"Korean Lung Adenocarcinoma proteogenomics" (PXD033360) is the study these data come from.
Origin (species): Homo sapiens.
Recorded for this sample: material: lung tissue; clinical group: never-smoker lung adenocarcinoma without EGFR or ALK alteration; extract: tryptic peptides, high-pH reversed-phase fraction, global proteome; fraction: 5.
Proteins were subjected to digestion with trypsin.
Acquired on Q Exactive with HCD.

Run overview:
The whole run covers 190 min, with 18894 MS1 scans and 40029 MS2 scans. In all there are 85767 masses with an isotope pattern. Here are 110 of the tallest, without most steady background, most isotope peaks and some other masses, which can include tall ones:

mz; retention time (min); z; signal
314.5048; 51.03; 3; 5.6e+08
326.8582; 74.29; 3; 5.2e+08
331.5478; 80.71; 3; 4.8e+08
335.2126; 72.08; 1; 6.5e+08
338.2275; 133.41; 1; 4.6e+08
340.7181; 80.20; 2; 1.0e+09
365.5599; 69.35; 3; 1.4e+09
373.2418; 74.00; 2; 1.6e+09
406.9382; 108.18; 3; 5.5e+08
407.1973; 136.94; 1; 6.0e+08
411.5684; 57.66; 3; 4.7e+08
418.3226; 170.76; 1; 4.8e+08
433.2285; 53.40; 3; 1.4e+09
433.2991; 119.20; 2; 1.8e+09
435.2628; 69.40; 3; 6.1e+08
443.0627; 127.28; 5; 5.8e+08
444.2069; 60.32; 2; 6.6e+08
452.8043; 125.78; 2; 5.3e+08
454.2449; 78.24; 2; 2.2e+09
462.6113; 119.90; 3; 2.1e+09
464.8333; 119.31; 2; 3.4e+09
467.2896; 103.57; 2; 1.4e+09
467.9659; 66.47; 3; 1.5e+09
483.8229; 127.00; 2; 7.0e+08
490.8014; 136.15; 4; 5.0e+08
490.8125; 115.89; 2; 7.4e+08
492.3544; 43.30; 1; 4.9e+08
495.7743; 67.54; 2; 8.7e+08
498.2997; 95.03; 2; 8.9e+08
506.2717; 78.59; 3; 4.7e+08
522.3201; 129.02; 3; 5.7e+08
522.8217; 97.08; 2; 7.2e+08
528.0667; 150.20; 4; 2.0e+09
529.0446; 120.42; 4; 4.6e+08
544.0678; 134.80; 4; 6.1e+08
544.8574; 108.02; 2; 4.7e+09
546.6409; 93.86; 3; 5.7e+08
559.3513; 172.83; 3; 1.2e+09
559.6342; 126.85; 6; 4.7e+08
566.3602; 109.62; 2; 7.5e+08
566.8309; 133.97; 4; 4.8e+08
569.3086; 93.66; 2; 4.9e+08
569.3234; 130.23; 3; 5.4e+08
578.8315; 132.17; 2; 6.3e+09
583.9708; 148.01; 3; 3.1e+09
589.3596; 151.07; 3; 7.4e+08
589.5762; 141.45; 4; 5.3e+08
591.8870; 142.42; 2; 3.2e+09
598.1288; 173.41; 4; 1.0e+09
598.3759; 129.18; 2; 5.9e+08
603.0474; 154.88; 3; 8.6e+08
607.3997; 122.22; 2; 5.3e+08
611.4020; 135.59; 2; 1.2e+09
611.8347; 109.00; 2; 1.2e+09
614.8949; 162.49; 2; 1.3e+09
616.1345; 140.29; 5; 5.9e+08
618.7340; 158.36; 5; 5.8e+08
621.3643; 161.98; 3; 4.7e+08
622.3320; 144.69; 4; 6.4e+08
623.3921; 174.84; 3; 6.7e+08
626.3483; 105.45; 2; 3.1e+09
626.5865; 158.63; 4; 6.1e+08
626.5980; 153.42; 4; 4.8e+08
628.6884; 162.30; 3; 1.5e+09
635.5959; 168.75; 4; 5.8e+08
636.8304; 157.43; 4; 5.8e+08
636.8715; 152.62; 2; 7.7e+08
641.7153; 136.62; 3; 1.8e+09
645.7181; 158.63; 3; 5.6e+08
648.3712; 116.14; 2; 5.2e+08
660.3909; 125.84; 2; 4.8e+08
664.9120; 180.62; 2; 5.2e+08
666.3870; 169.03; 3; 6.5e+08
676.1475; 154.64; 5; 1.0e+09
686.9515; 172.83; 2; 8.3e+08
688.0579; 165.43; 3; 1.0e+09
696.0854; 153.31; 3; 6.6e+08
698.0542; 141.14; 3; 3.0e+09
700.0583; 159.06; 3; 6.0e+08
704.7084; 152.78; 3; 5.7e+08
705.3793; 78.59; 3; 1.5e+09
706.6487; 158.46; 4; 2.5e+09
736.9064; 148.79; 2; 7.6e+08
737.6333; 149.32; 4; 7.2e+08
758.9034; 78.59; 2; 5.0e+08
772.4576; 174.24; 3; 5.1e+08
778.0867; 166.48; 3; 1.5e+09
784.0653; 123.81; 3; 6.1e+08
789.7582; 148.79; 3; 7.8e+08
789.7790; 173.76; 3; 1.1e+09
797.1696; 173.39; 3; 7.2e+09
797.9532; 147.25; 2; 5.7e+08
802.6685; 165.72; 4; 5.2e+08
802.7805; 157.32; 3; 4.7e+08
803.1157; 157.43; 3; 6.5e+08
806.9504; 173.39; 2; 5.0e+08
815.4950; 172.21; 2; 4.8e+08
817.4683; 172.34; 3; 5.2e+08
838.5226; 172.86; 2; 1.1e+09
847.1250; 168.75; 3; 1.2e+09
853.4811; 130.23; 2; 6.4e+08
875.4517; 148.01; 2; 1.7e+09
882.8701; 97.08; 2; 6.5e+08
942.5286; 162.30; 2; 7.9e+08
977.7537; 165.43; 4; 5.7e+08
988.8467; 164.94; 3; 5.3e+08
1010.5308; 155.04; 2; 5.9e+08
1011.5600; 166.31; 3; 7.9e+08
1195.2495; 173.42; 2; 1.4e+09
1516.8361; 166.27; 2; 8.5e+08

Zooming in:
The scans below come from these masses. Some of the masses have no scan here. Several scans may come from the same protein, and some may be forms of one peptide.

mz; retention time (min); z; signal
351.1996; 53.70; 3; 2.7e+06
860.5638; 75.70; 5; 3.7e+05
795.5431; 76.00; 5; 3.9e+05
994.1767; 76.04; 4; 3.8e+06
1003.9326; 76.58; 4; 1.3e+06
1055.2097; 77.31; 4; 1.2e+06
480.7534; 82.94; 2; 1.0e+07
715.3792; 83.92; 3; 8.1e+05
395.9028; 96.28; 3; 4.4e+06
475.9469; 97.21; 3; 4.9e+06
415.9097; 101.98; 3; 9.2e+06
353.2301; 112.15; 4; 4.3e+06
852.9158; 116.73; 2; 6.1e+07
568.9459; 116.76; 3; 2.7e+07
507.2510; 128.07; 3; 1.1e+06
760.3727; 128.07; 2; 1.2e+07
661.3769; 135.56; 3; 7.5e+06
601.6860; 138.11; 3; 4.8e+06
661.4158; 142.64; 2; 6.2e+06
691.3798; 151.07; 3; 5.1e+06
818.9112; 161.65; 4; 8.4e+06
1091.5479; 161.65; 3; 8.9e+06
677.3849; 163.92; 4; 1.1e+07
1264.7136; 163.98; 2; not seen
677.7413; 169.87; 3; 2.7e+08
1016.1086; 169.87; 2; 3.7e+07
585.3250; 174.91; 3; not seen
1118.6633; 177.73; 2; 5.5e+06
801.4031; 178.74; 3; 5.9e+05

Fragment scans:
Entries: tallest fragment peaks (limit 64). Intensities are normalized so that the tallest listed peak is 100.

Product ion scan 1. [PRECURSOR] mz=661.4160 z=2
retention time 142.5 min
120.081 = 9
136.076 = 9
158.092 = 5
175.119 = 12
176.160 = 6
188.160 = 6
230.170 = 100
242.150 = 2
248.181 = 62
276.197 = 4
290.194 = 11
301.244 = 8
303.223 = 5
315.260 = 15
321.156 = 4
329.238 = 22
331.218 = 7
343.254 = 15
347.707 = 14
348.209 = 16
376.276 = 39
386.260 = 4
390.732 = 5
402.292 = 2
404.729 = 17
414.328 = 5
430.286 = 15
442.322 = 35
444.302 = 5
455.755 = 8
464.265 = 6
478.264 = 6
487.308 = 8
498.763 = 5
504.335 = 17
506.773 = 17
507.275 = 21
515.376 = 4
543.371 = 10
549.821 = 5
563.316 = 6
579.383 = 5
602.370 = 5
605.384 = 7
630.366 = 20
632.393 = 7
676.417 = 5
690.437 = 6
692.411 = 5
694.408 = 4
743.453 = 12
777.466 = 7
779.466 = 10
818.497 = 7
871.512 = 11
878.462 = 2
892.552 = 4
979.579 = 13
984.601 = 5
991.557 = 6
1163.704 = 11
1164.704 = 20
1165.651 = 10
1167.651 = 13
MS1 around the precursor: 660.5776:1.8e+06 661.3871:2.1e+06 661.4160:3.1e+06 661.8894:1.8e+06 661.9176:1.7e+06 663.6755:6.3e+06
Hits:
* [+229.1629]-ISIFQQK[+229.1629] [99%]
Source protein: Fer-1-like protein 6 (FER1L6, Q2WGJ9)
Annotation: y1+ at 376.276; y2+ at 504.335; y3+ at 632.393; y4+ at 779.466; y5+ at 892.552; y6+ at 979.579; b1+ at 343.254; b2+ at 430.286; b3+ at 543.371; b4+ at 690.437; b5+ at 818.497; y2-NH3+ at 487.308; a1+ at 315.260; a2+ at 402.292; a3+ at 515.376; imm. F at 120.081; whole tag at 230.170

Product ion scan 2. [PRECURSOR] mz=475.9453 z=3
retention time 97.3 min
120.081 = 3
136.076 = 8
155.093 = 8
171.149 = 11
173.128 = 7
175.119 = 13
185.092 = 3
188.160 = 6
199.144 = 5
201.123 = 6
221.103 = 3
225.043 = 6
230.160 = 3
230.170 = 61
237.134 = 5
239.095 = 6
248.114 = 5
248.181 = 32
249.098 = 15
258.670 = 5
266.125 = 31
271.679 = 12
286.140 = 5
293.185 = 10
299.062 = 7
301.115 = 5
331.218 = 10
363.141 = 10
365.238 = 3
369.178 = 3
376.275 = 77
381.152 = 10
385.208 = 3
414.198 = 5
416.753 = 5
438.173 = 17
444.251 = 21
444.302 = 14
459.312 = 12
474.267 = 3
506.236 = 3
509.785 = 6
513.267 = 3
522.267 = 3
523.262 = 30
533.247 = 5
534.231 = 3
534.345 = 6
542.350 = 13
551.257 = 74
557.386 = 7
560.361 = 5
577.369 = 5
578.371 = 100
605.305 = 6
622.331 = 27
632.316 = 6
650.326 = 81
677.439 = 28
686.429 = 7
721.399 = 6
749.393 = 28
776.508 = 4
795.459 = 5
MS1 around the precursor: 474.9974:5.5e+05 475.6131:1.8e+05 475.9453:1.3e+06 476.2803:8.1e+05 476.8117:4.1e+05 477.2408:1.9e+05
Hits:
* HQDGLVVVTTK[+229.1629] [99%]
Source protein: Mucin-5AC (MUC5AC, P98088)
Annotation: y1+ at 376.275; y3+ at 578.371; y4+ at 677.439; y5+ at 776.508; b2+ at 266.125; b3+ at 381.152; b4+ at 438.173; b5+ at 551.257; b6+ at 650.326; b7+ at 749.393; y2-H2O+ at 459.312; y2-H2O++ at 230.160; y3-H2O+ at 560.361; b2-H2O+ at 248.114; b2-NH3+ at 249.098; b3-H2O+ at 363.141; b5-H2O+ at 533.247; b5-NH3+ at 534.231; b6-H2O+ at 632.316; a5+ at 523.262; a6+ at 622.331; a7+ at 721.399; internal VV-CO at 171.149; internal VT-CO at 173.128; internal VV at 199.144; internal VT at 201.123; internal DGL at 286.140; internal QDG at 301.115; internal DGLV at 385.208; internal QDGL at 414.198; whole tag at 230.170

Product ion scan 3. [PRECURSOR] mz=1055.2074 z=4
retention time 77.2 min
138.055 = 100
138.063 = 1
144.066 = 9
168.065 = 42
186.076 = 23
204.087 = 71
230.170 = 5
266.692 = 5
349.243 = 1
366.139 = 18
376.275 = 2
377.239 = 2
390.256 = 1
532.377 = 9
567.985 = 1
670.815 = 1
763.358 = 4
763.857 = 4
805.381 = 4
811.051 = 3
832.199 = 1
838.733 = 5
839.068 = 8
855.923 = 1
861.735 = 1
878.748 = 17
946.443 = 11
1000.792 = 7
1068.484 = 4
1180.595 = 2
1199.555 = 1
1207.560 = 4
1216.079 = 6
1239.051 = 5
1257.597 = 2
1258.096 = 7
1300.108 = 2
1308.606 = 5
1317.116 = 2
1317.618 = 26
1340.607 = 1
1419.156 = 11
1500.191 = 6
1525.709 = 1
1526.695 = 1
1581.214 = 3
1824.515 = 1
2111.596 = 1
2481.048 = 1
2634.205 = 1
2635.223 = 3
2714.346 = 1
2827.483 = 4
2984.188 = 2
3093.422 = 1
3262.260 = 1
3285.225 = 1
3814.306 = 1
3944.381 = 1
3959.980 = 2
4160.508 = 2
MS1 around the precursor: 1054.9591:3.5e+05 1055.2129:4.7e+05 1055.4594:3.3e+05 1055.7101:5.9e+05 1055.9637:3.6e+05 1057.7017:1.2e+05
Hits:
* [+229.1629]-FAN[+1784.6344]NTEGQC[+57.0215]GTC[+57.0215]TNDRK[+229.1629] picked at isotope +2 [90%]
Source protein: Mucin-5AC (MUC5AC, P98088)
Annotation: y1+ at 376.275; y2+ at 532.377; y2++ at 266.692; y8+ at 1180.595; y9++ at 670.815; y11+ at 1525.709; y11++ at 763.358; b1+ at 377.239; b7-NH3+ at 946.443; a1+ at 349.243; ox HexNAc fragment at 138.055; ox HexNAc fragment at 144.066; ox HexNAc-2H2O at 168.065; ox HexNAc-H2O at 186.076; ox HexNAc at 204.087; ox HexHexNAc at 366.139; Y0+++ at 811.051; Y1+++ at 878.748; Y0++ at 1216.079; Y1++ at 1317.618; Y2++ at 1419.156; Y3++ at 1500.191; Y4++ at 1581.214; Y1+ at 2634.205; whole tag at 230.170; y11++ isotope at 763.857; Y1+ isotope at 2635.223

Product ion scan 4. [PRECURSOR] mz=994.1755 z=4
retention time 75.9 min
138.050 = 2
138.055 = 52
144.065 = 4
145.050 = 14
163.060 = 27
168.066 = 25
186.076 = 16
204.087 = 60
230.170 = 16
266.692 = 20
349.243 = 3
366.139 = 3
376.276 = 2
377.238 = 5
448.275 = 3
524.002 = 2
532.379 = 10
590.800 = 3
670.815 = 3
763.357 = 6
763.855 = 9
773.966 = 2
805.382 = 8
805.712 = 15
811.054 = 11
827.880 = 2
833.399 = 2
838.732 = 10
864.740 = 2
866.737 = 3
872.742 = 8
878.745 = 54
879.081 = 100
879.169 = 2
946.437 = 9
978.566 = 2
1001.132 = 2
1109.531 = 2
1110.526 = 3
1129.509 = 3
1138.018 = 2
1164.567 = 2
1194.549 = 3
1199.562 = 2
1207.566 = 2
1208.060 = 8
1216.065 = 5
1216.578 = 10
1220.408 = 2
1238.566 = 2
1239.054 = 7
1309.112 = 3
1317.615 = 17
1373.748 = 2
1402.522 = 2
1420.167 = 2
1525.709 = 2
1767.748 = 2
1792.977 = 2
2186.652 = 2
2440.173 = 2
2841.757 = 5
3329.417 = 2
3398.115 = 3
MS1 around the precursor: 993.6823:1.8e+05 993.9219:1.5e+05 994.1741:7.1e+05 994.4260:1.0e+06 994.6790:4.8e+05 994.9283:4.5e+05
Hits:
* [+229.1629]-FAN[+1540.5285]NTEGQC[+57.0215]GTC[+57.0215]TNDRK[+229.1629] picked at isotope +2 [90%]
Source protein: Mucin-5AC (MUC5AC, P98088)
Annotation: y1+ at 376.276; y2+ at 532.379; y2++ at 266.692; y8++ at 590.800; y9++ at 670.815; y11+ at 1525.709; y11++ at 763.357; y12++ at 827.880; b1+ at 377.238; b2+ at 448.275; b7-NH3+ at 946.437; a1+ at 349.243; ox HexNAc fragment at 138.055; ox HexNAc fragment at 144.065; ox HexNAc-2H2O at 168.066; ox HexNAc-H2O at 186.076; ox HexNAc at 204.087; ox HexHexNAc at 366.139; Y0+++ at 811.054; Y1+++ at 878.745; Y0++ at 1216.065; Y1++ at 1317.615; whole tag at 230.170; y11++ isotope at 763.855; Y1+++ isotope at 879.081

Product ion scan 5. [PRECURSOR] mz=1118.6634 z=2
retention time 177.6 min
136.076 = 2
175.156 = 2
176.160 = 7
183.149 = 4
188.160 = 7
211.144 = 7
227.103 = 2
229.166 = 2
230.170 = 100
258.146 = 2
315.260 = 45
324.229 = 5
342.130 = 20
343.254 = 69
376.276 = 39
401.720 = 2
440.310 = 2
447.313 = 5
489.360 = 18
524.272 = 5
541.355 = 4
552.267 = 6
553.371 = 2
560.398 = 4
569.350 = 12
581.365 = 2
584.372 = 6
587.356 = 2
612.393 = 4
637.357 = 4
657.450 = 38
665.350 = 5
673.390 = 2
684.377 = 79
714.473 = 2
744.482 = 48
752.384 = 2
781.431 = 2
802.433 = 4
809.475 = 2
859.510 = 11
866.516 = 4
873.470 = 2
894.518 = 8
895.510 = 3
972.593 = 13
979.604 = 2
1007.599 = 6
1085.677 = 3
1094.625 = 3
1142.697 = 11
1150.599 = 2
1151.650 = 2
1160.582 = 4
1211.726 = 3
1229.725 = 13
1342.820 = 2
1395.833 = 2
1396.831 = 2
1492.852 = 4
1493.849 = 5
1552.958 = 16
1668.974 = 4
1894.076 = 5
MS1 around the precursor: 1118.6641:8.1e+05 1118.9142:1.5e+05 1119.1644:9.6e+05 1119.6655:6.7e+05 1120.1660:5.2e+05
Hits:
* [+229.1629]-LPEDPLLSGLLDSPALK[+229.1629] [99%]
Source protein: Fatty acid synthase (FASN, P49327)
Annotation: y1+ at 376.276; y2+ at 489.360; y3+ at 560.398; y4+ at 657.450; y5+ at 744.482; y6+ at 859.510; y7+ at 972.593; y8+ at 1085.677; y9+ at 1142.697; y10+ at 1229.725; y11+ at 1342.820; y13+ at 1552.958; y16+ at 1894.076; b1+ at 343.254; b2+ at 440.310; b3+ at 569.350; b4+ at 684.377; b5+ at 781.431; b6+ at 894.518; b7+ at 1007.599; b8+ at 1094.625; b9+ at 1151.650; b12+ at 1492.852; y10-H2O+ at 1211.726; a1+ at 315.260; a3+ at 541.355; a6+ at 866.516; a7+ at 979.604; internal PL-CO at 183.149; internal PL at 211.144; internal PE at 227.103; internal LSG at 258.146; internal PLL at 324.229; internal PED at 342.130; internal PEDPL at 552.267; internal PLLSGL at 581.365; internal PEDPLL at 665.350; whole tag at 230.170; b12+ isotope at 1493.849

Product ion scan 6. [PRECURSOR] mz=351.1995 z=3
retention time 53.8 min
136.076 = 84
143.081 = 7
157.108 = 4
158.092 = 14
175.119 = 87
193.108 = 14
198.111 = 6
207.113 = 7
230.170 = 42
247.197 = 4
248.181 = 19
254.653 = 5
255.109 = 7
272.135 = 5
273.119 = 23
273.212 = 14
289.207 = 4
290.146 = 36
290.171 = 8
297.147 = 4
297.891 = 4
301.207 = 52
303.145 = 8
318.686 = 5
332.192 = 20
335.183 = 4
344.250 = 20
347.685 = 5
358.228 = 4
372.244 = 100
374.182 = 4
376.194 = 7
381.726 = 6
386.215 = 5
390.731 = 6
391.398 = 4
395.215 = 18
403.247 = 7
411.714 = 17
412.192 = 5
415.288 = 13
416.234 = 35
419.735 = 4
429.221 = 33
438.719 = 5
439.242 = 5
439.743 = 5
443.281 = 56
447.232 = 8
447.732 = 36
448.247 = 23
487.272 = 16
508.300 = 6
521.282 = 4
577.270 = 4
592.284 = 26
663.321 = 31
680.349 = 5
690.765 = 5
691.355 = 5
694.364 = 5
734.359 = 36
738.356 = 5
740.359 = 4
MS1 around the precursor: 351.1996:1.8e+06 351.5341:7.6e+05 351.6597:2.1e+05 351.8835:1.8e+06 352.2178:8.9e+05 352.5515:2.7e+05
Hits:
* [+229.1629]-AAAYRDR [95%]
Source protein: Fatty acid synthase (FASN, P49327)
Annotation: y1+ at 175.119; y2+ at 290.146; y5+ at 680.349; y6++ at 376.194; b1+ at 301.207; b2+ at 372.244; b3+ at 443.281; b5++ at 381.726; b6++ at 439.242; y1-H2O+ at 157.108; y1-NH3+ at 158.092; y2-H2O+ at 272.135; y2-NH3+ at 273.119; y3-NH3+ at 429.221; y4-NH3+ at 592.284; y5-NH3+ at 663.321; y6-NH3+ at 734.359; a1+ at 273.212; a2+ at 344.250; a3+ at 415.288; internal AA at 143.081; imm. Y at 136.076; whole tag at 230.170; b6++ isotope at 439.743

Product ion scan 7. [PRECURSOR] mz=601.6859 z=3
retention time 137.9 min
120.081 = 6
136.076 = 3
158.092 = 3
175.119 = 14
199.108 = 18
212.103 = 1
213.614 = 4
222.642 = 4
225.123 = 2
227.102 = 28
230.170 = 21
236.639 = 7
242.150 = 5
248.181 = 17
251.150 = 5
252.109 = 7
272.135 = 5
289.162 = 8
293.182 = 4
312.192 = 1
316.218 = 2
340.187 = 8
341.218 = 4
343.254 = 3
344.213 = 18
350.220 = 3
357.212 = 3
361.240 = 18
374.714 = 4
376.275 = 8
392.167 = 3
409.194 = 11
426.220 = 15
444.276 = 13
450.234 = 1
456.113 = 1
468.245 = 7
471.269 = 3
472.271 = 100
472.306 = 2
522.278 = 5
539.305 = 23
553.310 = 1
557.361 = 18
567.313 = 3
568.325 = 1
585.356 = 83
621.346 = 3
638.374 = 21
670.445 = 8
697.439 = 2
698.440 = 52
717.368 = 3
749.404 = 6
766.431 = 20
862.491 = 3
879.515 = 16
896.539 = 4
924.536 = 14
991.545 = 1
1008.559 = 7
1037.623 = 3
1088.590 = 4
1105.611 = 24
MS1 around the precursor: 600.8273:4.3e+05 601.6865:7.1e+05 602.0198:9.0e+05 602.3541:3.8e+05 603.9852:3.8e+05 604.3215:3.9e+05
Hits:
* [+229.1629]-NQLLPELQVIHNR [99%]
Source protein: Importin-11 (IPO11, Q9UI26)
Annotation: y1+ at 175.119; y2+ at 289.162; y3+ at 426.220; y3++ at 213.614; y4+ at 539.305; y5+ at 638.374; y6+ at 766.431; y7+ at 879.515; y8+ at 1008.559; y9+ at 1105.611; y9++ at 553.310; b1+ at 344.213; b2+ at 472.271; b3+ at 585.356; b4+ at 698.440; b6+ at 924.536; b7+ at 1037.623; y1-NH3+ at 158.092; y2-NH3+ at 272.135; y3-NH3+ at 409.194; y4-NH3+ at 522.278; y5-NH3+ at 621.346; y6-NH3+ at 749.404; y7-NH3+ at 862.491; y9-NH3+ at 1088.590; b3-NH3+ at 568.325; a1+ at 316.218; a2+ at 444.276; a3+ at 557.361; a4+ at 670.445; a6+ at 896.539; internal PE-CO at 199.108; internal PE at 227.102; internal QL at 242.150; internal IH at 251.150; internal HN at 252.109; internal LPE at 340.187; internal LQV at 341.218; internal VIH at 350.220; internal PELQ at 468.245; internal PELQV at 567.313; whole tag at 230.170

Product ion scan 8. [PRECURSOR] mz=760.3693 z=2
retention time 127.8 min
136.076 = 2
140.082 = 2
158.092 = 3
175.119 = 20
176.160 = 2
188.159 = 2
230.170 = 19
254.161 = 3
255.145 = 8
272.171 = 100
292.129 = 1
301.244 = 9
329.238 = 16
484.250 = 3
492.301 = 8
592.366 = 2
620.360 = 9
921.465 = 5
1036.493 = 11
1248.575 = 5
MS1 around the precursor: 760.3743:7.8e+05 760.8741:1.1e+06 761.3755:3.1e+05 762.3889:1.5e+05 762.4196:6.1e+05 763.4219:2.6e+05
Hits:
* [+229.1629]-VYQWDDPDPR [99%]
Source protein: Fatty acid synthase (FASN, P49327)
Annotation: y1+ at 175.119; y2+ at 272.171; y4+ at 484.250; b1+ at 329.238; b2+ at 492.301; b3+ at 620.360; b5+ at 921.465; b6+ at 1036.493; b8+ at 1248.575; y1-NH3+ at 158.092; y2-H2O+ at 254.161; y2-NH3+ at 255.145; a1+ at 301.244; a3+ at 592.366; internal YQ at 292.129; imm. Y at 136.076; whole tag at 230.170

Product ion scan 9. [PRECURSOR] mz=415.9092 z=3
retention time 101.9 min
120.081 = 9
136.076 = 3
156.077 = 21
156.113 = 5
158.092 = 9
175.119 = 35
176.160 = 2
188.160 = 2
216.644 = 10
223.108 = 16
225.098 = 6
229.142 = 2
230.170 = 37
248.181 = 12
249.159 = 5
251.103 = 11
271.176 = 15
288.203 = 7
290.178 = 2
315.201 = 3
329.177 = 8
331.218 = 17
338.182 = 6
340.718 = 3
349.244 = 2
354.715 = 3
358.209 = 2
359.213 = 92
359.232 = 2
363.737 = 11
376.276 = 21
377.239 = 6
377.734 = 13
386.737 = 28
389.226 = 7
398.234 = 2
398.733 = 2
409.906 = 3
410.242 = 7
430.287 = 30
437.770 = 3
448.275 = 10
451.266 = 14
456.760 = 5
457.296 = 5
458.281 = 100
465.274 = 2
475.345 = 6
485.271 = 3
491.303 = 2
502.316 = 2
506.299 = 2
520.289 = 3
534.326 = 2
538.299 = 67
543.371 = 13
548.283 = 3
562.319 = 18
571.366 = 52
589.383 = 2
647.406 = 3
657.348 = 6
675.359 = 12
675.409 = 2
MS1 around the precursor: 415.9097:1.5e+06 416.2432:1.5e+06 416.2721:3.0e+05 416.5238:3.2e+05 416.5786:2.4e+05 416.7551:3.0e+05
Hits:
* [+229.1629]-EVLHSYLR [99%]
Source protein: Mitochondrial-processing peptidase subunit alpha (PMPCA, Q10713)
Annotation: y1+ at 175.119; y2+ at 288.203; y3+ at 451.266; y4+ at 538.299; y5+ at 675.359; y5++ at 338.182; b1+ at 359.213; b2+ at 458.281; b3+ at 571.366; b4++ at 354.715; b5++ at 398.234; y1-NH3+ at 158.092; y2-NH3+ at 271.176; y4-H2O+ at 520.289; y5-H2O+ at 657.348; y5-H2O++ at 329.177; b5-H2O++ at 389.226; a1+ at 331.218; a2+ at 430.287; a3+ at 543.371; precursor-H2O+++ at 409.906; internal SY-CO at 223.108; internal HS at 225.098; internal SY at 251.103; imm. Y at 136.076; whole tag at 230.170

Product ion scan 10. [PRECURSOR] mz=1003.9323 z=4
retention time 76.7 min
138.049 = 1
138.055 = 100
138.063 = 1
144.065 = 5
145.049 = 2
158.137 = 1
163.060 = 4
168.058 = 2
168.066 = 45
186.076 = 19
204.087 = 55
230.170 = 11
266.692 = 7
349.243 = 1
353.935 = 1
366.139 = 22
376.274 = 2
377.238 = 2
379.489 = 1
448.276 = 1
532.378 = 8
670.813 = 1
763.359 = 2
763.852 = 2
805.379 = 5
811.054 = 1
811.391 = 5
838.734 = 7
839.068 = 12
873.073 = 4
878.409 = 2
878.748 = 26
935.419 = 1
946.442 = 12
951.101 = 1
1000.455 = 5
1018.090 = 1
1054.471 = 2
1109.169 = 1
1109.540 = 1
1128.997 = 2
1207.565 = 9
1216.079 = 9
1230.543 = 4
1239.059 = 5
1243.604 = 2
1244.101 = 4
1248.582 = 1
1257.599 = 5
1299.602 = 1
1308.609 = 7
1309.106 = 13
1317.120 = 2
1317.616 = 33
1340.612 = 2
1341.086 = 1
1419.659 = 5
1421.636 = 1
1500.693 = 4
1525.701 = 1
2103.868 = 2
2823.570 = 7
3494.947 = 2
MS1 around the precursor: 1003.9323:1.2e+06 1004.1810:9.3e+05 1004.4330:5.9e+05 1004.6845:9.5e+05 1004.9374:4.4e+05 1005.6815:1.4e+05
Hits:
* [+229.1629]-FAN[+1581.5551]NTEGQC[+57.0215]GTC[+57.0215]TNDRK[+229.1629] [90%]
Source protein: Mucin-5AC (MUC5AC, P98088)
Annotation: y1+ at 376.274; y2+ at 532.378; y2++ at 266.692; y9+ at 1340.612; y9++ at 670.813; y11+ at 1525.701; y11++ at 763.359; y13++ at 878.409; y14++ at 935.419; b1+ at 377.238; b2+ at 448.276; b10+ at 1308.609; b7-NH3+ at 946.442; a1+ at 349.243; ox HexNAc fragment at 138.055; ox HexNAc fragment at 144.065; ox HexNAc-2H2O at 168.066; ox HexNAc-H2O at 186.076; ox HexNAc at 204.087; ox HexHexNAc at 366.139; Y0+++ at 811.054; Y1+++ at 878.748; Y3+++ at 1000.455; Y4+++ at 1054.471; Y0++ at 1216.079; Y1++ at 1317.616; whole tag at 230.170

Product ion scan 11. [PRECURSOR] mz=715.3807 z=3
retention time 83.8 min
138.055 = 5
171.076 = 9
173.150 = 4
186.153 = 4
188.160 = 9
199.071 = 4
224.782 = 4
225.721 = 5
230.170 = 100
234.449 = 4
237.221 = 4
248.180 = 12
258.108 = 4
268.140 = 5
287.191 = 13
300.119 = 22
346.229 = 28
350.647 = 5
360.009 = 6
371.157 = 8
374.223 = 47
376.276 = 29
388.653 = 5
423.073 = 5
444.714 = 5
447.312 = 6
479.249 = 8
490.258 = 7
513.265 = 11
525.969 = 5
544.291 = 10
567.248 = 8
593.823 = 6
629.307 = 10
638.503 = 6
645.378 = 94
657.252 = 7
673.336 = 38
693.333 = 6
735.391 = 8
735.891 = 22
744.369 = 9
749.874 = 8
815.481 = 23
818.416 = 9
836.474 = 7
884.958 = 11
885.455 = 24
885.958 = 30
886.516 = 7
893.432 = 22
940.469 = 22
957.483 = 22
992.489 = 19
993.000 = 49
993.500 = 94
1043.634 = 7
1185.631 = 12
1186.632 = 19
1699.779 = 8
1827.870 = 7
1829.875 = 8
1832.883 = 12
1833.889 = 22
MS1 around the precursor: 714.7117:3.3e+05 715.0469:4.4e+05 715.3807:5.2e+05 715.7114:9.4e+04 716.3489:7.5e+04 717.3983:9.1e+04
Hits: no peptide assigned

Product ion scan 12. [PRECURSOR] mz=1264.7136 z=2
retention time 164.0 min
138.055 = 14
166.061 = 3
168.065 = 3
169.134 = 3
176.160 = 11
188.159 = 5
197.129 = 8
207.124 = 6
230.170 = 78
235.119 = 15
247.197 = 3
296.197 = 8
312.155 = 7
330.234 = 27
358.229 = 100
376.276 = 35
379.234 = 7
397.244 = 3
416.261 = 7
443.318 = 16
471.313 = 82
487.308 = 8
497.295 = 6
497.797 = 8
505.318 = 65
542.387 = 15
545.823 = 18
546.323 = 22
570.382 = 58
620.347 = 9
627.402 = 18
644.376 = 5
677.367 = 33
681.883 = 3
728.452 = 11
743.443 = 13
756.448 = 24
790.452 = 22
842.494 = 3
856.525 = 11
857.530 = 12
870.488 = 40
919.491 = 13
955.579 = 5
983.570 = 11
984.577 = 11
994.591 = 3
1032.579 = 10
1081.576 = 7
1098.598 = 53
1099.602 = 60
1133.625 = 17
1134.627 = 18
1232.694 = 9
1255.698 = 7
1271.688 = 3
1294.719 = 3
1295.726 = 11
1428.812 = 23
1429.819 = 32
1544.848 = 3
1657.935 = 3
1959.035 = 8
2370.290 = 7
Hits:
* [+229.1629]-QLVGENIDPVVTIEIGDEK[+229.1629] picked at isotope +2 [99%]
Source protein: Fer-1-like protein 6 (FER1L6, Q2WGJ9)
Annotation: y1+ at 376.276; y2+ at 505.318; y3+ at 620.347; y4+ at 677.367; y5+ at 790.452; y6+ at 919.491; y7+ at 1032.579; y8+ at 1133.625; y9+ at 1232.694; y11+ at 1428.812; b1+ at 358.229; b2+ at 471.313; b3+ at 570.382; b4+ at 627.402; b5+ at 756.448; b6+ at 870.488; b7+ at 983.570; b8+ at 1098.598; b10+ at 1294.719; y2-H2O+ at 487.308; b8-NH3+ at 1081.576; a1+ at 330.234; a2+ at 443.318; a3+ at 542.387; a5+ at 728.452; a6+ at 842.494; a7+ at 955.579; internal PV-CO at 169.134; internal PV at 197.129; internal PVV at 296.197; internal DPV at 312.155; internal PVVT at 397.244; whole tag at 230.170; b7+ isotope at 984.577; b8+ isotope at 1099.602; y8+ isotope at 1134.627; b10+ isotope at 1295.726; y11+ isotope at 1429.819

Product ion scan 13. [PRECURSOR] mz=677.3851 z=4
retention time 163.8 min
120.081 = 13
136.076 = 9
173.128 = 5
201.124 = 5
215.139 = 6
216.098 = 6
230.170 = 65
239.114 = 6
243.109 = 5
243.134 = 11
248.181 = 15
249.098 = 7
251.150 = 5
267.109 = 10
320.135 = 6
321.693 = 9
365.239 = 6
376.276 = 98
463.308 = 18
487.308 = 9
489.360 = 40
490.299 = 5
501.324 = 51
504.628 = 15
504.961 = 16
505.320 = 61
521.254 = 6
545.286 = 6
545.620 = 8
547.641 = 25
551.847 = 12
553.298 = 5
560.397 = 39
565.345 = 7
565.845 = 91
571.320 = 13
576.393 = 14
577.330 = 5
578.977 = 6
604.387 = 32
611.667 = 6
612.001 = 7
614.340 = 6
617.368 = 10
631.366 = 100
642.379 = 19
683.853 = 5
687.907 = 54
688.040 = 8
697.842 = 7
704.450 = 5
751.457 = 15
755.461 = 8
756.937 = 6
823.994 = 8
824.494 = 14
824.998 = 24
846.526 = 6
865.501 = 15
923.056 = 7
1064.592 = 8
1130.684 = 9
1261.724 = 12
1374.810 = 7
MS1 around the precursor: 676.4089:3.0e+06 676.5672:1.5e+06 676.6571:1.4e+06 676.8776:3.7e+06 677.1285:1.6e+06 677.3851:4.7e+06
Hits:
* [+229.1629]-K[+229.1629]LSVDEMIHEAQNFVEK[+229.1629] picked at isotope +2 [90%]
Source protein: Fer-1-like protein 6 (FER1L6, Q2WGJ9)
Annotation: y1+ at 376.276; y2+ at 505.320; y3+ at 604.387; y4+ at 751.457; y5+ at 865.501; y7+ at 1064.592; b5++ at 501.324; b6+ at 1130.684; b6++ at 565.845; b7+ at 1261.724; b7++ at 631.366; b8+ at 1374.810; b8++ at 687.907; b9+++ at 504.628; b10+++ at 547.641; b11+++ at 571.320; y2-H2O+ at 487.308; internal LS-CO at 173.128; internal LS at 201.124; internal HE-CO at 239.114; internal QN at 243.109; internal HE-H2O at 249.098; internal IH at 251.150; internal HE at 267.109; imm. F at 120.081; whole tag at 230.170; b9+++ isotope at 504.961

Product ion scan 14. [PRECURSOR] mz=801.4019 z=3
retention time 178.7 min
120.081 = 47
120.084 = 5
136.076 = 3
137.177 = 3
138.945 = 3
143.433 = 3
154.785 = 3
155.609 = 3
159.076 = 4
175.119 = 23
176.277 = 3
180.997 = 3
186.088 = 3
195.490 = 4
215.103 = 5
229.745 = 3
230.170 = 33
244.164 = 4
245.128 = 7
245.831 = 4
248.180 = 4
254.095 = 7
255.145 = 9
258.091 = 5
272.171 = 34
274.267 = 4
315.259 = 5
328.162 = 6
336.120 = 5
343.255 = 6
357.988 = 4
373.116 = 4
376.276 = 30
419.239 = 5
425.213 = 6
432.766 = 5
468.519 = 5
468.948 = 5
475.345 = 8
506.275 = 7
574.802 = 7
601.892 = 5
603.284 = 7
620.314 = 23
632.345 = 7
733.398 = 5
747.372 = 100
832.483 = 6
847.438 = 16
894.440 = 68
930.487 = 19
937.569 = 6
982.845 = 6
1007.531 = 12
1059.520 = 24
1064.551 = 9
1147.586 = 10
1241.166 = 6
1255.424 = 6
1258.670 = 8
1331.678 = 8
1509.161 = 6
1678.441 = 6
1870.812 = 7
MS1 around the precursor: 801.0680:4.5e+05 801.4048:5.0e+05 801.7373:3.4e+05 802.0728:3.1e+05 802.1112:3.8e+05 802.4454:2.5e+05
Hits:
* [+229.1629]-LSSDDFLGTLEM[+15.9949]NLNSFPR picked at isotope +1 [99%]
Source protein: Fer-1-like protein 6 (FER1L6, Q2WGJ9)
Annotation: y1+ at 175.119; y2+ at 272.171; y3+ at 419.239; y4+ at 506.275; y5+ at 620.314; y6+ at 733.398; y7+ at 847.438; b1+ at 343.255; b4+ at 632.345; b5+ at 747.372; b6+ at 894.440; b7+ at 1007.531; b8+ at 1064.551; y2-NH3+ at 255.145; y4-NH3++ at 245.128; y5-NH3+ at 603.284; y9-CH4SO+ at 1059.520; b9-H2O+ at 1147.586; a1+ at 315.259; internal GT at 159.076; imm. F at 120.081; whole tag at 230.170

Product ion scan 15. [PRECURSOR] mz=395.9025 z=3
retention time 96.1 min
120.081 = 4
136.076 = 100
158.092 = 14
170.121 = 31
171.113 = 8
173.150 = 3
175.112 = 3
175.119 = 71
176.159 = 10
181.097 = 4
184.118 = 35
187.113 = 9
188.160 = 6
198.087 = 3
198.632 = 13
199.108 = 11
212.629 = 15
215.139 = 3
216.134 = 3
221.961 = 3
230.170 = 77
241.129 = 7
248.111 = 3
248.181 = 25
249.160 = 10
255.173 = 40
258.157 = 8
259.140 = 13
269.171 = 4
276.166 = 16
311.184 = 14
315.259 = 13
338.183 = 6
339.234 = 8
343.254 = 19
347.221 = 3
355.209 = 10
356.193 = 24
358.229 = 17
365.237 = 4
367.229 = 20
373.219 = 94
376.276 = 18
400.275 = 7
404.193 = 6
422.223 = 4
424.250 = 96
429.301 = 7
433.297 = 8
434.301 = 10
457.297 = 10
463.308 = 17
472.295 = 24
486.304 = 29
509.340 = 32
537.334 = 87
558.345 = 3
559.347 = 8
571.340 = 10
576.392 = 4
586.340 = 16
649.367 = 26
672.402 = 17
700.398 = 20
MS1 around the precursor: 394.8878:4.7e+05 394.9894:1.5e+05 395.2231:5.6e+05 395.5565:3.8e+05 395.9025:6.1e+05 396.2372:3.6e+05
Hits:
* [+229.1629]-HGLYLPTR [99%]
Source protein: Fatty acid synthase (FASN, P49327)
Annotation: y1+ at 175.119; y2+ at 276.166; y3+ at 373.219; y3++ at 187.113; y4+ at 486.304; y5+ at 649.367; b1+ at 367.229; b1++ at 184.118; b2+ at 424.250; b2++ at 212.629; b3+ at 537.334; b3++ at 269.171; b4+ at 700.398; y1-NH3+ at 158.092; y2-H2O+ at 258.157; y2-NH3+ at 259.140; y3-H2O+ at 355.209; y3-NH3+ at 356.193; a1+ at 339.234; a3+ at 509.340; a4+ at 672.402; internal GL at 171.113; internal PT-H2O at 181.097; internal PT at 199.108; imm. Y at 136.076; whole tag at 230.170

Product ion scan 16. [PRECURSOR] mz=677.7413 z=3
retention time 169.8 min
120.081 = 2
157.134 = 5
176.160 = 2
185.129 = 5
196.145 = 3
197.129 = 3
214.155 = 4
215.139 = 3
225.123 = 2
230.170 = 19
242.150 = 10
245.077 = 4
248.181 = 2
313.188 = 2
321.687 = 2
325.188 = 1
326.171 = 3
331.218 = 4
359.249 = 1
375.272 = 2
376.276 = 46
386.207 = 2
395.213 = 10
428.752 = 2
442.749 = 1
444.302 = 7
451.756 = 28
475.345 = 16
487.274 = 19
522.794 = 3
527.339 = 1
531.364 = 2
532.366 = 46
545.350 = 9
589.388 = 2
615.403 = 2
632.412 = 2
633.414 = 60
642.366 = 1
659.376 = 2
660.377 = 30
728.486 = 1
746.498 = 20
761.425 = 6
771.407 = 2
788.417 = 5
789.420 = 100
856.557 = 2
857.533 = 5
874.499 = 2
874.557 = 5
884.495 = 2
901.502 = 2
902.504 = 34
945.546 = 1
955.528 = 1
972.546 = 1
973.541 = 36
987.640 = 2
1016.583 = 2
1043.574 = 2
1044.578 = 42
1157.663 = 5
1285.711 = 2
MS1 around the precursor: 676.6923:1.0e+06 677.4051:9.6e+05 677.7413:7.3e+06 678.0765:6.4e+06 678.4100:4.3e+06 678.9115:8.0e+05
Hits:
* [+229.1629]-TLTDELAALQITGVK[+229.1629] [99%]
Source protein: Estradiol 17-beta-dehydrogenase 11 (HSD17B11, Q8NBQ5)
Annotation: y1+ at 376.276; y2+ at 475.345; y3+ at 532.366; y4+ at 633.414; y5+ at 746.498; y6+ at 874.557; y7+ at 987.640; b1+ at 331.218; b2+ at 444.302; b3+ at 545.350; b4+ at 660.377; b5+ at 789.420; b6+ at 902.504; b7+ at 973.541; b8+ at 1044.578; b9+ at 1157.663; b10+ at 1285.711; y1-NH3+ at 359.249; y4-H2O+ at 615.403; y5-H2O+ at 728.486; y6-NH3+ at 857.533; b3-H2O+ at 527.339; b4-H2O+ at 642.366; b5-H2O+ at 771.407; b6-H2O+ at 884.495; b7-H2O+ at 955.528; a5+ at 761.425; a7+ at 945.546; a8+ at 1016.583; internal LA-CO at 157.134; internal LA at 185.129; internal LT-H2O at 197.129; internal LQ-CO at 214.155; internal LT at 215.139; internal LQ at 242.150; internal DE at 245.077; internal ALQ at 313.188; whole tag at 230.170

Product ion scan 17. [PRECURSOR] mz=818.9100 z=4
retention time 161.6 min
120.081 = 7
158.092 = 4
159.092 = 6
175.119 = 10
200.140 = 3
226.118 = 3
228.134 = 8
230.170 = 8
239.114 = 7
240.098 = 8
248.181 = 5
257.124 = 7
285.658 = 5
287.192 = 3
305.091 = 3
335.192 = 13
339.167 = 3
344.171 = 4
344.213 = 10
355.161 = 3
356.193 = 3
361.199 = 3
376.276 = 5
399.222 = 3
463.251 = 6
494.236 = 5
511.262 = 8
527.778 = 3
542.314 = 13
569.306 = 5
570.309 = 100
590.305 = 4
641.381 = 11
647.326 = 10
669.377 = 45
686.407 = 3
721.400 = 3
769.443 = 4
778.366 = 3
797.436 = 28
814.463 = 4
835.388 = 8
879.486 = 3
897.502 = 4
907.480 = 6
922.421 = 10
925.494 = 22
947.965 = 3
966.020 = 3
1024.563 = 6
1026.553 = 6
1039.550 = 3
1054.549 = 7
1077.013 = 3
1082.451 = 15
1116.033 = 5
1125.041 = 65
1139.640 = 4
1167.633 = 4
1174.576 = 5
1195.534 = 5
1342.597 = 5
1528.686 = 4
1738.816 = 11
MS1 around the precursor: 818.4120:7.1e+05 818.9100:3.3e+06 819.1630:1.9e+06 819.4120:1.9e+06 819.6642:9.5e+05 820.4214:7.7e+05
Hits:
* [+229.1629]-GGPEVQQVPAGERPLWFIC[+57.0215]SGMGTQWR [99%]
Source protein: Fatty acid synthase (FASN, P49327)
Annotation: y1+ at 175.119; y2+ at 361.199; y4+ at 590.305; y5+ at 647.326; y6+ at 778.366; y7+ at 835.388; y8+ at 922.421; y9+ at 1082.451; y10+ at 1195.534; y11+ at 1342.597; y12+ at 1528.686; y14+ at 1738.816; y15++ at 947.965; y19++ at 1125.041; y20++ at 1174.576; b1+ at 287.192; b2+ at 344.213; b4+ at 570.309; b5+ at 669.377; b6+ at 797.436; b7+ at 925.494; b8+ at 1024.563; b16++ at 966.020; b17++ at 1039.550; y1-NH3+ at 158.092; y2-NH3+ at 344.171; y19-H2O++ at 1116.033; b7-H2O+ at 907.480; a4+ at 542.314; a5+ at 641.381; a6+ at 769.443; a7+ at 897.502; internal VQ-CO at 200.140; internal PAG at 226.118; internal VQ at 228.134; internal QQ at 257.124; internal C[+57.0215]SG at 305.091; internal PAGE at 355.161; internal VQQ at 356.193; internal PAGER at 511.262; imm. F at 120.081; imm. W at 159.092; whole tag at 230.170

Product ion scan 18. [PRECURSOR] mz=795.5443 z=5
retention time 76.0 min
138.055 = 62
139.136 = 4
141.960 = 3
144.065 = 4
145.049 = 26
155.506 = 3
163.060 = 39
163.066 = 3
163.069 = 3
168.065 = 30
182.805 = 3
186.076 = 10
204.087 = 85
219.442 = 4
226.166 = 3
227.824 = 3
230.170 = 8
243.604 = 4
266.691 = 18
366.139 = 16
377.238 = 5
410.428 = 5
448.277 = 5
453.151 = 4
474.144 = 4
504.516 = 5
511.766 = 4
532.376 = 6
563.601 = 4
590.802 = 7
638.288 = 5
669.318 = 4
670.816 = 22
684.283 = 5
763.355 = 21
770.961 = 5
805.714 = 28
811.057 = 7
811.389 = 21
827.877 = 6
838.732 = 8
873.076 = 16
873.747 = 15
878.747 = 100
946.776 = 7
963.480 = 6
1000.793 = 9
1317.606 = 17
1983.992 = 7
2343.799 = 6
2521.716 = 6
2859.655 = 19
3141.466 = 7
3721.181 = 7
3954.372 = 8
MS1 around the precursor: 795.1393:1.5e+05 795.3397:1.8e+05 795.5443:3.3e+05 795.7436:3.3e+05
Hits:
* [+229.1629]-FAN[+1540.5285]NTEGQC[+57.0215]GTC[+57.0215]TNDRK[+229.1629] picked at isotope +2 [90%]
Source protein: Mucin-5AC (MUC5AC, P98088)
Annotation: y2+ at 532.376; y2++ at 266.691; y6++ at 511.766; y8++ at 590.802; y9++ at 670.816; y11++ at 763.355; y12++ at 827.877; b1+ at 377.238; b2+ at 448.277; b7+ at 963.480; ox HexNAc fragment at 138.055; ox HexNAc fragment at 144.065; ox HexNAc-2H2O at 168.065; ox HexNAc-H2O at 186.076; ox HexNAc at 204.087; ox HexHexNAc at 366.139; Y0+++ at 811.057; Y1+++ at 878.747; Y1++ at 1317.606; whole tag at 230.170; Y0+++ isotope at 811.389

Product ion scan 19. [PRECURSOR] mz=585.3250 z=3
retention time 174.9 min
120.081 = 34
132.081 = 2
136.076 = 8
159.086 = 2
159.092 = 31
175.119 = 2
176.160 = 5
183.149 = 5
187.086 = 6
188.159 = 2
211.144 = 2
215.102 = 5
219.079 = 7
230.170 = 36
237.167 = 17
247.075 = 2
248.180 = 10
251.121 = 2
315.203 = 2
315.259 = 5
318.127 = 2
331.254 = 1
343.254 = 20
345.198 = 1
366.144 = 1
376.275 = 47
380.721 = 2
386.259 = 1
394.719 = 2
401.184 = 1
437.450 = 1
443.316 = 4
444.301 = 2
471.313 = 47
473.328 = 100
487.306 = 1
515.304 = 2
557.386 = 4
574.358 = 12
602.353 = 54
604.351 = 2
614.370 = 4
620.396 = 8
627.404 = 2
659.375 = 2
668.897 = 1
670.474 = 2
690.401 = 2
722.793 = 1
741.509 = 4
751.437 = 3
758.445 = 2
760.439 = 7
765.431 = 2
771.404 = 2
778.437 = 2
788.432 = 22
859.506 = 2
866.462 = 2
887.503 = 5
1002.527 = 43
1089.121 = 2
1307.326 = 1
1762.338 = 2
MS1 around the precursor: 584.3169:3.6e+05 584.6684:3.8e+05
Hits:
* [+229.1629]-LQMWVDMFPK[+229.1629] picked at isotope +1 [99%]
Source protein: Fer-1-like protein 6 (FER1L6, Q2WGJ9)
Annotation: y1+ at 376.275; y2+ at 473.328; y2++ at 237.167; y3+ at 620.396; y4+ at 751.437; y5+ at 866.462; b1+ at 343.254; b2+ at 471.313; b3+ at 602.353; b4+ at 788.432; b5+ at 887.503; b6+ at 1002.527; b4-NH3+ at 771.404; a1+ at 315.259; a2+ at 443.316; a3+ at 574.358; a4+ at 760.439; a5+ at 859.506; internal VD at 215.102; internal DM-CO at 219.079; internal DM at 247.075; internal MW at 318.127; internal WVD at 401.184; imm. F at 120.081; imm. W at 159.092; whole tag at 230.170

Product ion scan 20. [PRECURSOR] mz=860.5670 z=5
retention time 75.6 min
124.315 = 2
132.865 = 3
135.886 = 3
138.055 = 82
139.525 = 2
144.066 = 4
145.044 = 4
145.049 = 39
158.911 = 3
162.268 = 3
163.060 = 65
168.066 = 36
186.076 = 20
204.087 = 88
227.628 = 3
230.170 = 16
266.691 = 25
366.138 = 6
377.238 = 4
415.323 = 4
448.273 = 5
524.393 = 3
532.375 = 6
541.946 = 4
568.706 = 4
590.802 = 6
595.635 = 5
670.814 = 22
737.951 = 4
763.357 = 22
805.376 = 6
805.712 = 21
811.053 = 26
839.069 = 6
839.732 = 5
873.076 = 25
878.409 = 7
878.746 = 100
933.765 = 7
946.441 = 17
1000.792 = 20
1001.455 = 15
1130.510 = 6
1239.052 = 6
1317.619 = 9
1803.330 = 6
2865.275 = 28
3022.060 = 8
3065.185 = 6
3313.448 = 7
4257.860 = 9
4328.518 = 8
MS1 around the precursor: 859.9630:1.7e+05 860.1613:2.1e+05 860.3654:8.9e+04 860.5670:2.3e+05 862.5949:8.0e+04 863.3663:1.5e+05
Hits:
* [+229.1629]-FANNTEGQC[+57.0215]GTC[+57.0215]TNDRK[+229.1629] carrying about 1867 Da of N-glycan of unsettled composition, taking the precursor as the M+1 isotope peak [90%]
Source protein: Mucin-5AC (MUC5AC, P98088)
Annotation: y2+ at 532.375; y2++ at 266.691; y8++ at 590.802; y9++ at 670.814; y11++ at 763.357; y13++ at 878.409; b1+ at 377.238; b2+ at 448.273; b7-NH3+ at 946.441; ox HexNAc fragment at 138.055; ox HexNAc fragment at 144.066; ox HexNAc-2H2O at 168.066; ox HexNAc-H2O at 186.076; ox HexNAc at 204.087; ox HexHexNAc at 366.138; Y0+++ at 811.053; Y1+++ at 878.746; Y1++ at 1317.619; whole tag at 230.170

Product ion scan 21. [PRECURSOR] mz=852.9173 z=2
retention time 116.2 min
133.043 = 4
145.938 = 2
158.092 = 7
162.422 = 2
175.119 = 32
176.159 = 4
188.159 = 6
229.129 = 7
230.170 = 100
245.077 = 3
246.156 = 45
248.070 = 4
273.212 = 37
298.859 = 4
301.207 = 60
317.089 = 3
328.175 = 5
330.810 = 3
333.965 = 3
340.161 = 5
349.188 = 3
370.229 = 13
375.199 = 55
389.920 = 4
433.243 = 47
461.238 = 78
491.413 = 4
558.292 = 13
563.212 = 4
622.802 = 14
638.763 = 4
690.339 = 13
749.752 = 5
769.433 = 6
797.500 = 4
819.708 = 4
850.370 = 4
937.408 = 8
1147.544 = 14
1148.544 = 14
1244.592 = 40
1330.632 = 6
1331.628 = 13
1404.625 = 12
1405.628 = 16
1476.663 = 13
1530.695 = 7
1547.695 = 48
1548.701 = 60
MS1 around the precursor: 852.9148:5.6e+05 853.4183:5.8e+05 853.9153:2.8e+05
Hits:
* [+229.1629]-AC[+57.0215]PPLSC[+57.0215]SLDEAR [99%]
Source protein: Mucin-5AC (MUC5AC, P98088)
Annotation: y1+ at 175.119; y2+ at 246.156; y3+ at 375.199; y6+ at 690.339; y7+ at 850.370; y8+ at 937.408; y10+ at 1147.544; y11+ at 1244.592; y11++ at 622.802; y12+ at 1404.625; b1+ at 301.207; b2+ at 461.238; b3+ at 558.292; b10+ at 1330.632; y1-NH3+ at 158.092; y2-NH3+ at 229.129; a1+ at 273.212; a2+ at 433.243; internal DE at 245.077; internal SC[+57.0215] at 248.070; imm. C(cam) at 133.043; whole tag at 230.170; y10+ isotope at 1148.544; y12+ isotope at 1405.628

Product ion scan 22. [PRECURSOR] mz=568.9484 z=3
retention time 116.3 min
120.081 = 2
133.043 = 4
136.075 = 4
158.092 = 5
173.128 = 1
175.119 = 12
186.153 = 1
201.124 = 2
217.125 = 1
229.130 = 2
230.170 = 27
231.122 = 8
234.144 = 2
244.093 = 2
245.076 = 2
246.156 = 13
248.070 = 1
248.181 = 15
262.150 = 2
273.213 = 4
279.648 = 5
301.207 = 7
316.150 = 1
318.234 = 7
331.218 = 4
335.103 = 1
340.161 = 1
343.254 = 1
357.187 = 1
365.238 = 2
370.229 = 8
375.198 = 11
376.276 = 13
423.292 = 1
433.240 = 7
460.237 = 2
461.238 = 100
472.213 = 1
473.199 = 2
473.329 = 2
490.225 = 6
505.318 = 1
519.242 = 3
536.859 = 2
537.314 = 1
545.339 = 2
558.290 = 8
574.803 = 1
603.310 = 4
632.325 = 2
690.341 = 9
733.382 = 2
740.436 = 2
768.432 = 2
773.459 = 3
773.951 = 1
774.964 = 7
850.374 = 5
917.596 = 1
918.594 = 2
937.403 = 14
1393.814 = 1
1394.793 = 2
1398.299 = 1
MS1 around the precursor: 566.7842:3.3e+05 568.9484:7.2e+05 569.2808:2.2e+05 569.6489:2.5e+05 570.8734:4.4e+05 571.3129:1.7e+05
The same neutral mass as scan 21, at another charge and at about the same time. Shared peaks include that scan's b2+, b3+, y1+, y2+, y3+, y6+, y7+ and y8+.
Hits:
* [+229.1629]-AC[+57.0215]PPLSC[+57.0215]SLDEAR [99%]
Source protein: Mucin-5AC (MUC5AC, P98088)
Annotation: y1+ at 175.119; y2+ at 246.156; y3+ at 375.198; y4+ at 490.225; y5+ at 603.310; y6+ at 690.341; y7+ at 850.374; y8+ at 937.403; b1+ at 301.207; b2+ at 461.238; b3+ at 558.290; b5+ at 768.432; y1-NH3+ at 158.092; y2-NH3+ at 229.130; y3-H2O+ at 357.187; y4-H2O+ at 472.213; y4-NH3+ at 473.199; a1+ at 273.213; a2+ at 433.240; a5+ at 740.436; internal LS-CO at 173.128; internal LS at 201.124; internal DE at 245.076; internal SC[+57.0215] at 248.070; internal SLD at 316.150; internal SC[+57.0215]S at 335.103; imm. C(cam) at 133.043; whole tag at 230.170

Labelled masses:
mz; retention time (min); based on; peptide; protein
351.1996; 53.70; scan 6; [+229.1629]-AAAYRDR; FASN
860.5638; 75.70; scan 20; [+229.1629]-FANNTEGQC[+57.0215]GTC[+57.0215]TNDRK[+229.1629] carrying about 1867 Da of N-glycan of unsettled composition, taking the precursor as the M+1 isotope peak; MUC5AC
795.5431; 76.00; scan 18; [+229.1629]-FAN[+1540.5285]NTEGQC[+57.0215]GTC[+57.0215]TNDRK[+229.1629] picked at isotope +2; MUC5AC
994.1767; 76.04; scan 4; [+229.1629]-FAN[+1540.5285]NTEGQC[+57.0215]GTC[+57.0215]TNDRK[+229.1629] picked at isotope +2; MUC5AC
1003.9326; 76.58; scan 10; [+229.1629]-FAN[+1581.5551]NTEGQC[+57.0215]GTC[+57.0215]TNDRK[+229.1629]; MUC5AC
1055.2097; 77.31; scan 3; [+229.1629]-FAN[+1784.6344]NTEGQC[+57.0215]GTC[+57.0215]TNDRK[+229.1629] picked at isotope +2; MUC5AC
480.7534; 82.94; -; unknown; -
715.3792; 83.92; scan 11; unknown; -
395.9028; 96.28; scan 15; [+229.1629]-HGLYLPTR; FASN
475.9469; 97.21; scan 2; HQDGLVVVTTK[+229.1629]; MUC5AC
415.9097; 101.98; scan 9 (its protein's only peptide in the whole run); [+229.1629]-EVLHSYLR; PMPCA (rests on one peptide)
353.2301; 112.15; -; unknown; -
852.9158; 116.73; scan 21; [+229.1629]-AC[+57.0215]PPLSC[+57.0215]SLDEAR; MUC5AC
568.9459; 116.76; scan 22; [+229.1629]-AC[+57.0215]PPLSC[+57.0215]SLDEAR; MUC5AC
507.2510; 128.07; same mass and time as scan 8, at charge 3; [+229.1629]-VYQWDDPDPR; FASN
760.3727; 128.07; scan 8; [+229.1629]-VYQWDDPDPR; FASN
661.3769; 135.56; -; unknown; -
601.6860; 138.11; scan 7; [+229.1629]-NQLLPELQVIHNR; IPO11
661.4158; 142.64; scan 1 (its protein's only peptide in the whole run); [+229.1629]-ISIFQQK[+229.1629]; FER1L6 (rests on one peptide)
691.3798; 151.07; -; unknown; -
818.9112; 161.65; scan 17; [+229.1629]-GGPEVQQVPAGERPLWFIC[+57.0215]SGMGTQWR; FASN
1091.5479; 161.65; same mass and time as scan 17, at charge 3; [+229.1629]-GGPEVQQVPAGERPLWFIC[+57.0215]SGMGTQWR; FASN
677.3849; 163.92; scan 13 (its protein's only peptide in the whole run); [+229.1629]-K[+229.1629]LSVDEMIHEAQNFVEK[+229.1629] picked at isotope +2; FER1L6 (rests on one peptide)
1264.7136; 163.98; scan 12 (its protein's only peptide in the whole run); [+229.1629]-QLVGENIDPVVTIEIGDEK[+229.1629] picked at isotope +2; FER1L6 (rests on one peptide)
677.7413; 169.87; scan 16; [+229.1629]-TLTDELAALQITGVK[+229.1629]; HSD17B11
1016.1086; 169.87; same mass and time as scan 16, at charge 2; [+229.1629]-TLTDELAALQITGVK[+229.1629]; HSD17B11
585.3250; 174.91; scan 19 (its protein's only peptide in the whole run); [+229.1629]-LQMWVDMFPK[+229.1629] picked at isotope +1; FER1L6 (rests on one peptide)
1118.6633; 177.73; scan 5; [+229.1629]-LPEDPLLSGLLDSPALK[+229.1629]; FASN
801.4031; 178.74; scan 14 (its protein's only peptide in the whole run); [+229.1629]-LSSDDFLGTLEM[+15.9949]NLNSFPR picked at isotope +1; FER1L6 (rests on one peptide)

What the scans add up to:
- Scans 1, 12, 13, 14 and 19: 5 peptides of Fer-1-like protein 6 (FER1L6, Q2WGJ9). These scans cover residues 94-112, 688-704, 1568-1577, 1702-1720 and 1742-1748 of its 1857 residues.
- Scans 2, 3, 4, 10, 18, 20, 21 and 22: 3 peptides of Mucin-5AC (MUC5AC, P98088). These scans cover residues 5055-5071, 5485-5495 and 5497-5509 of its 5654 residues.
- Scans 5, 6, 8, 15 and 17: 5 peptides of Fatty acid synthase (FASN, P49327). These scans cover residues 478-504, 958-967, 1044-1051, 1209-1225 and 2115-2121 of its 2511 residues.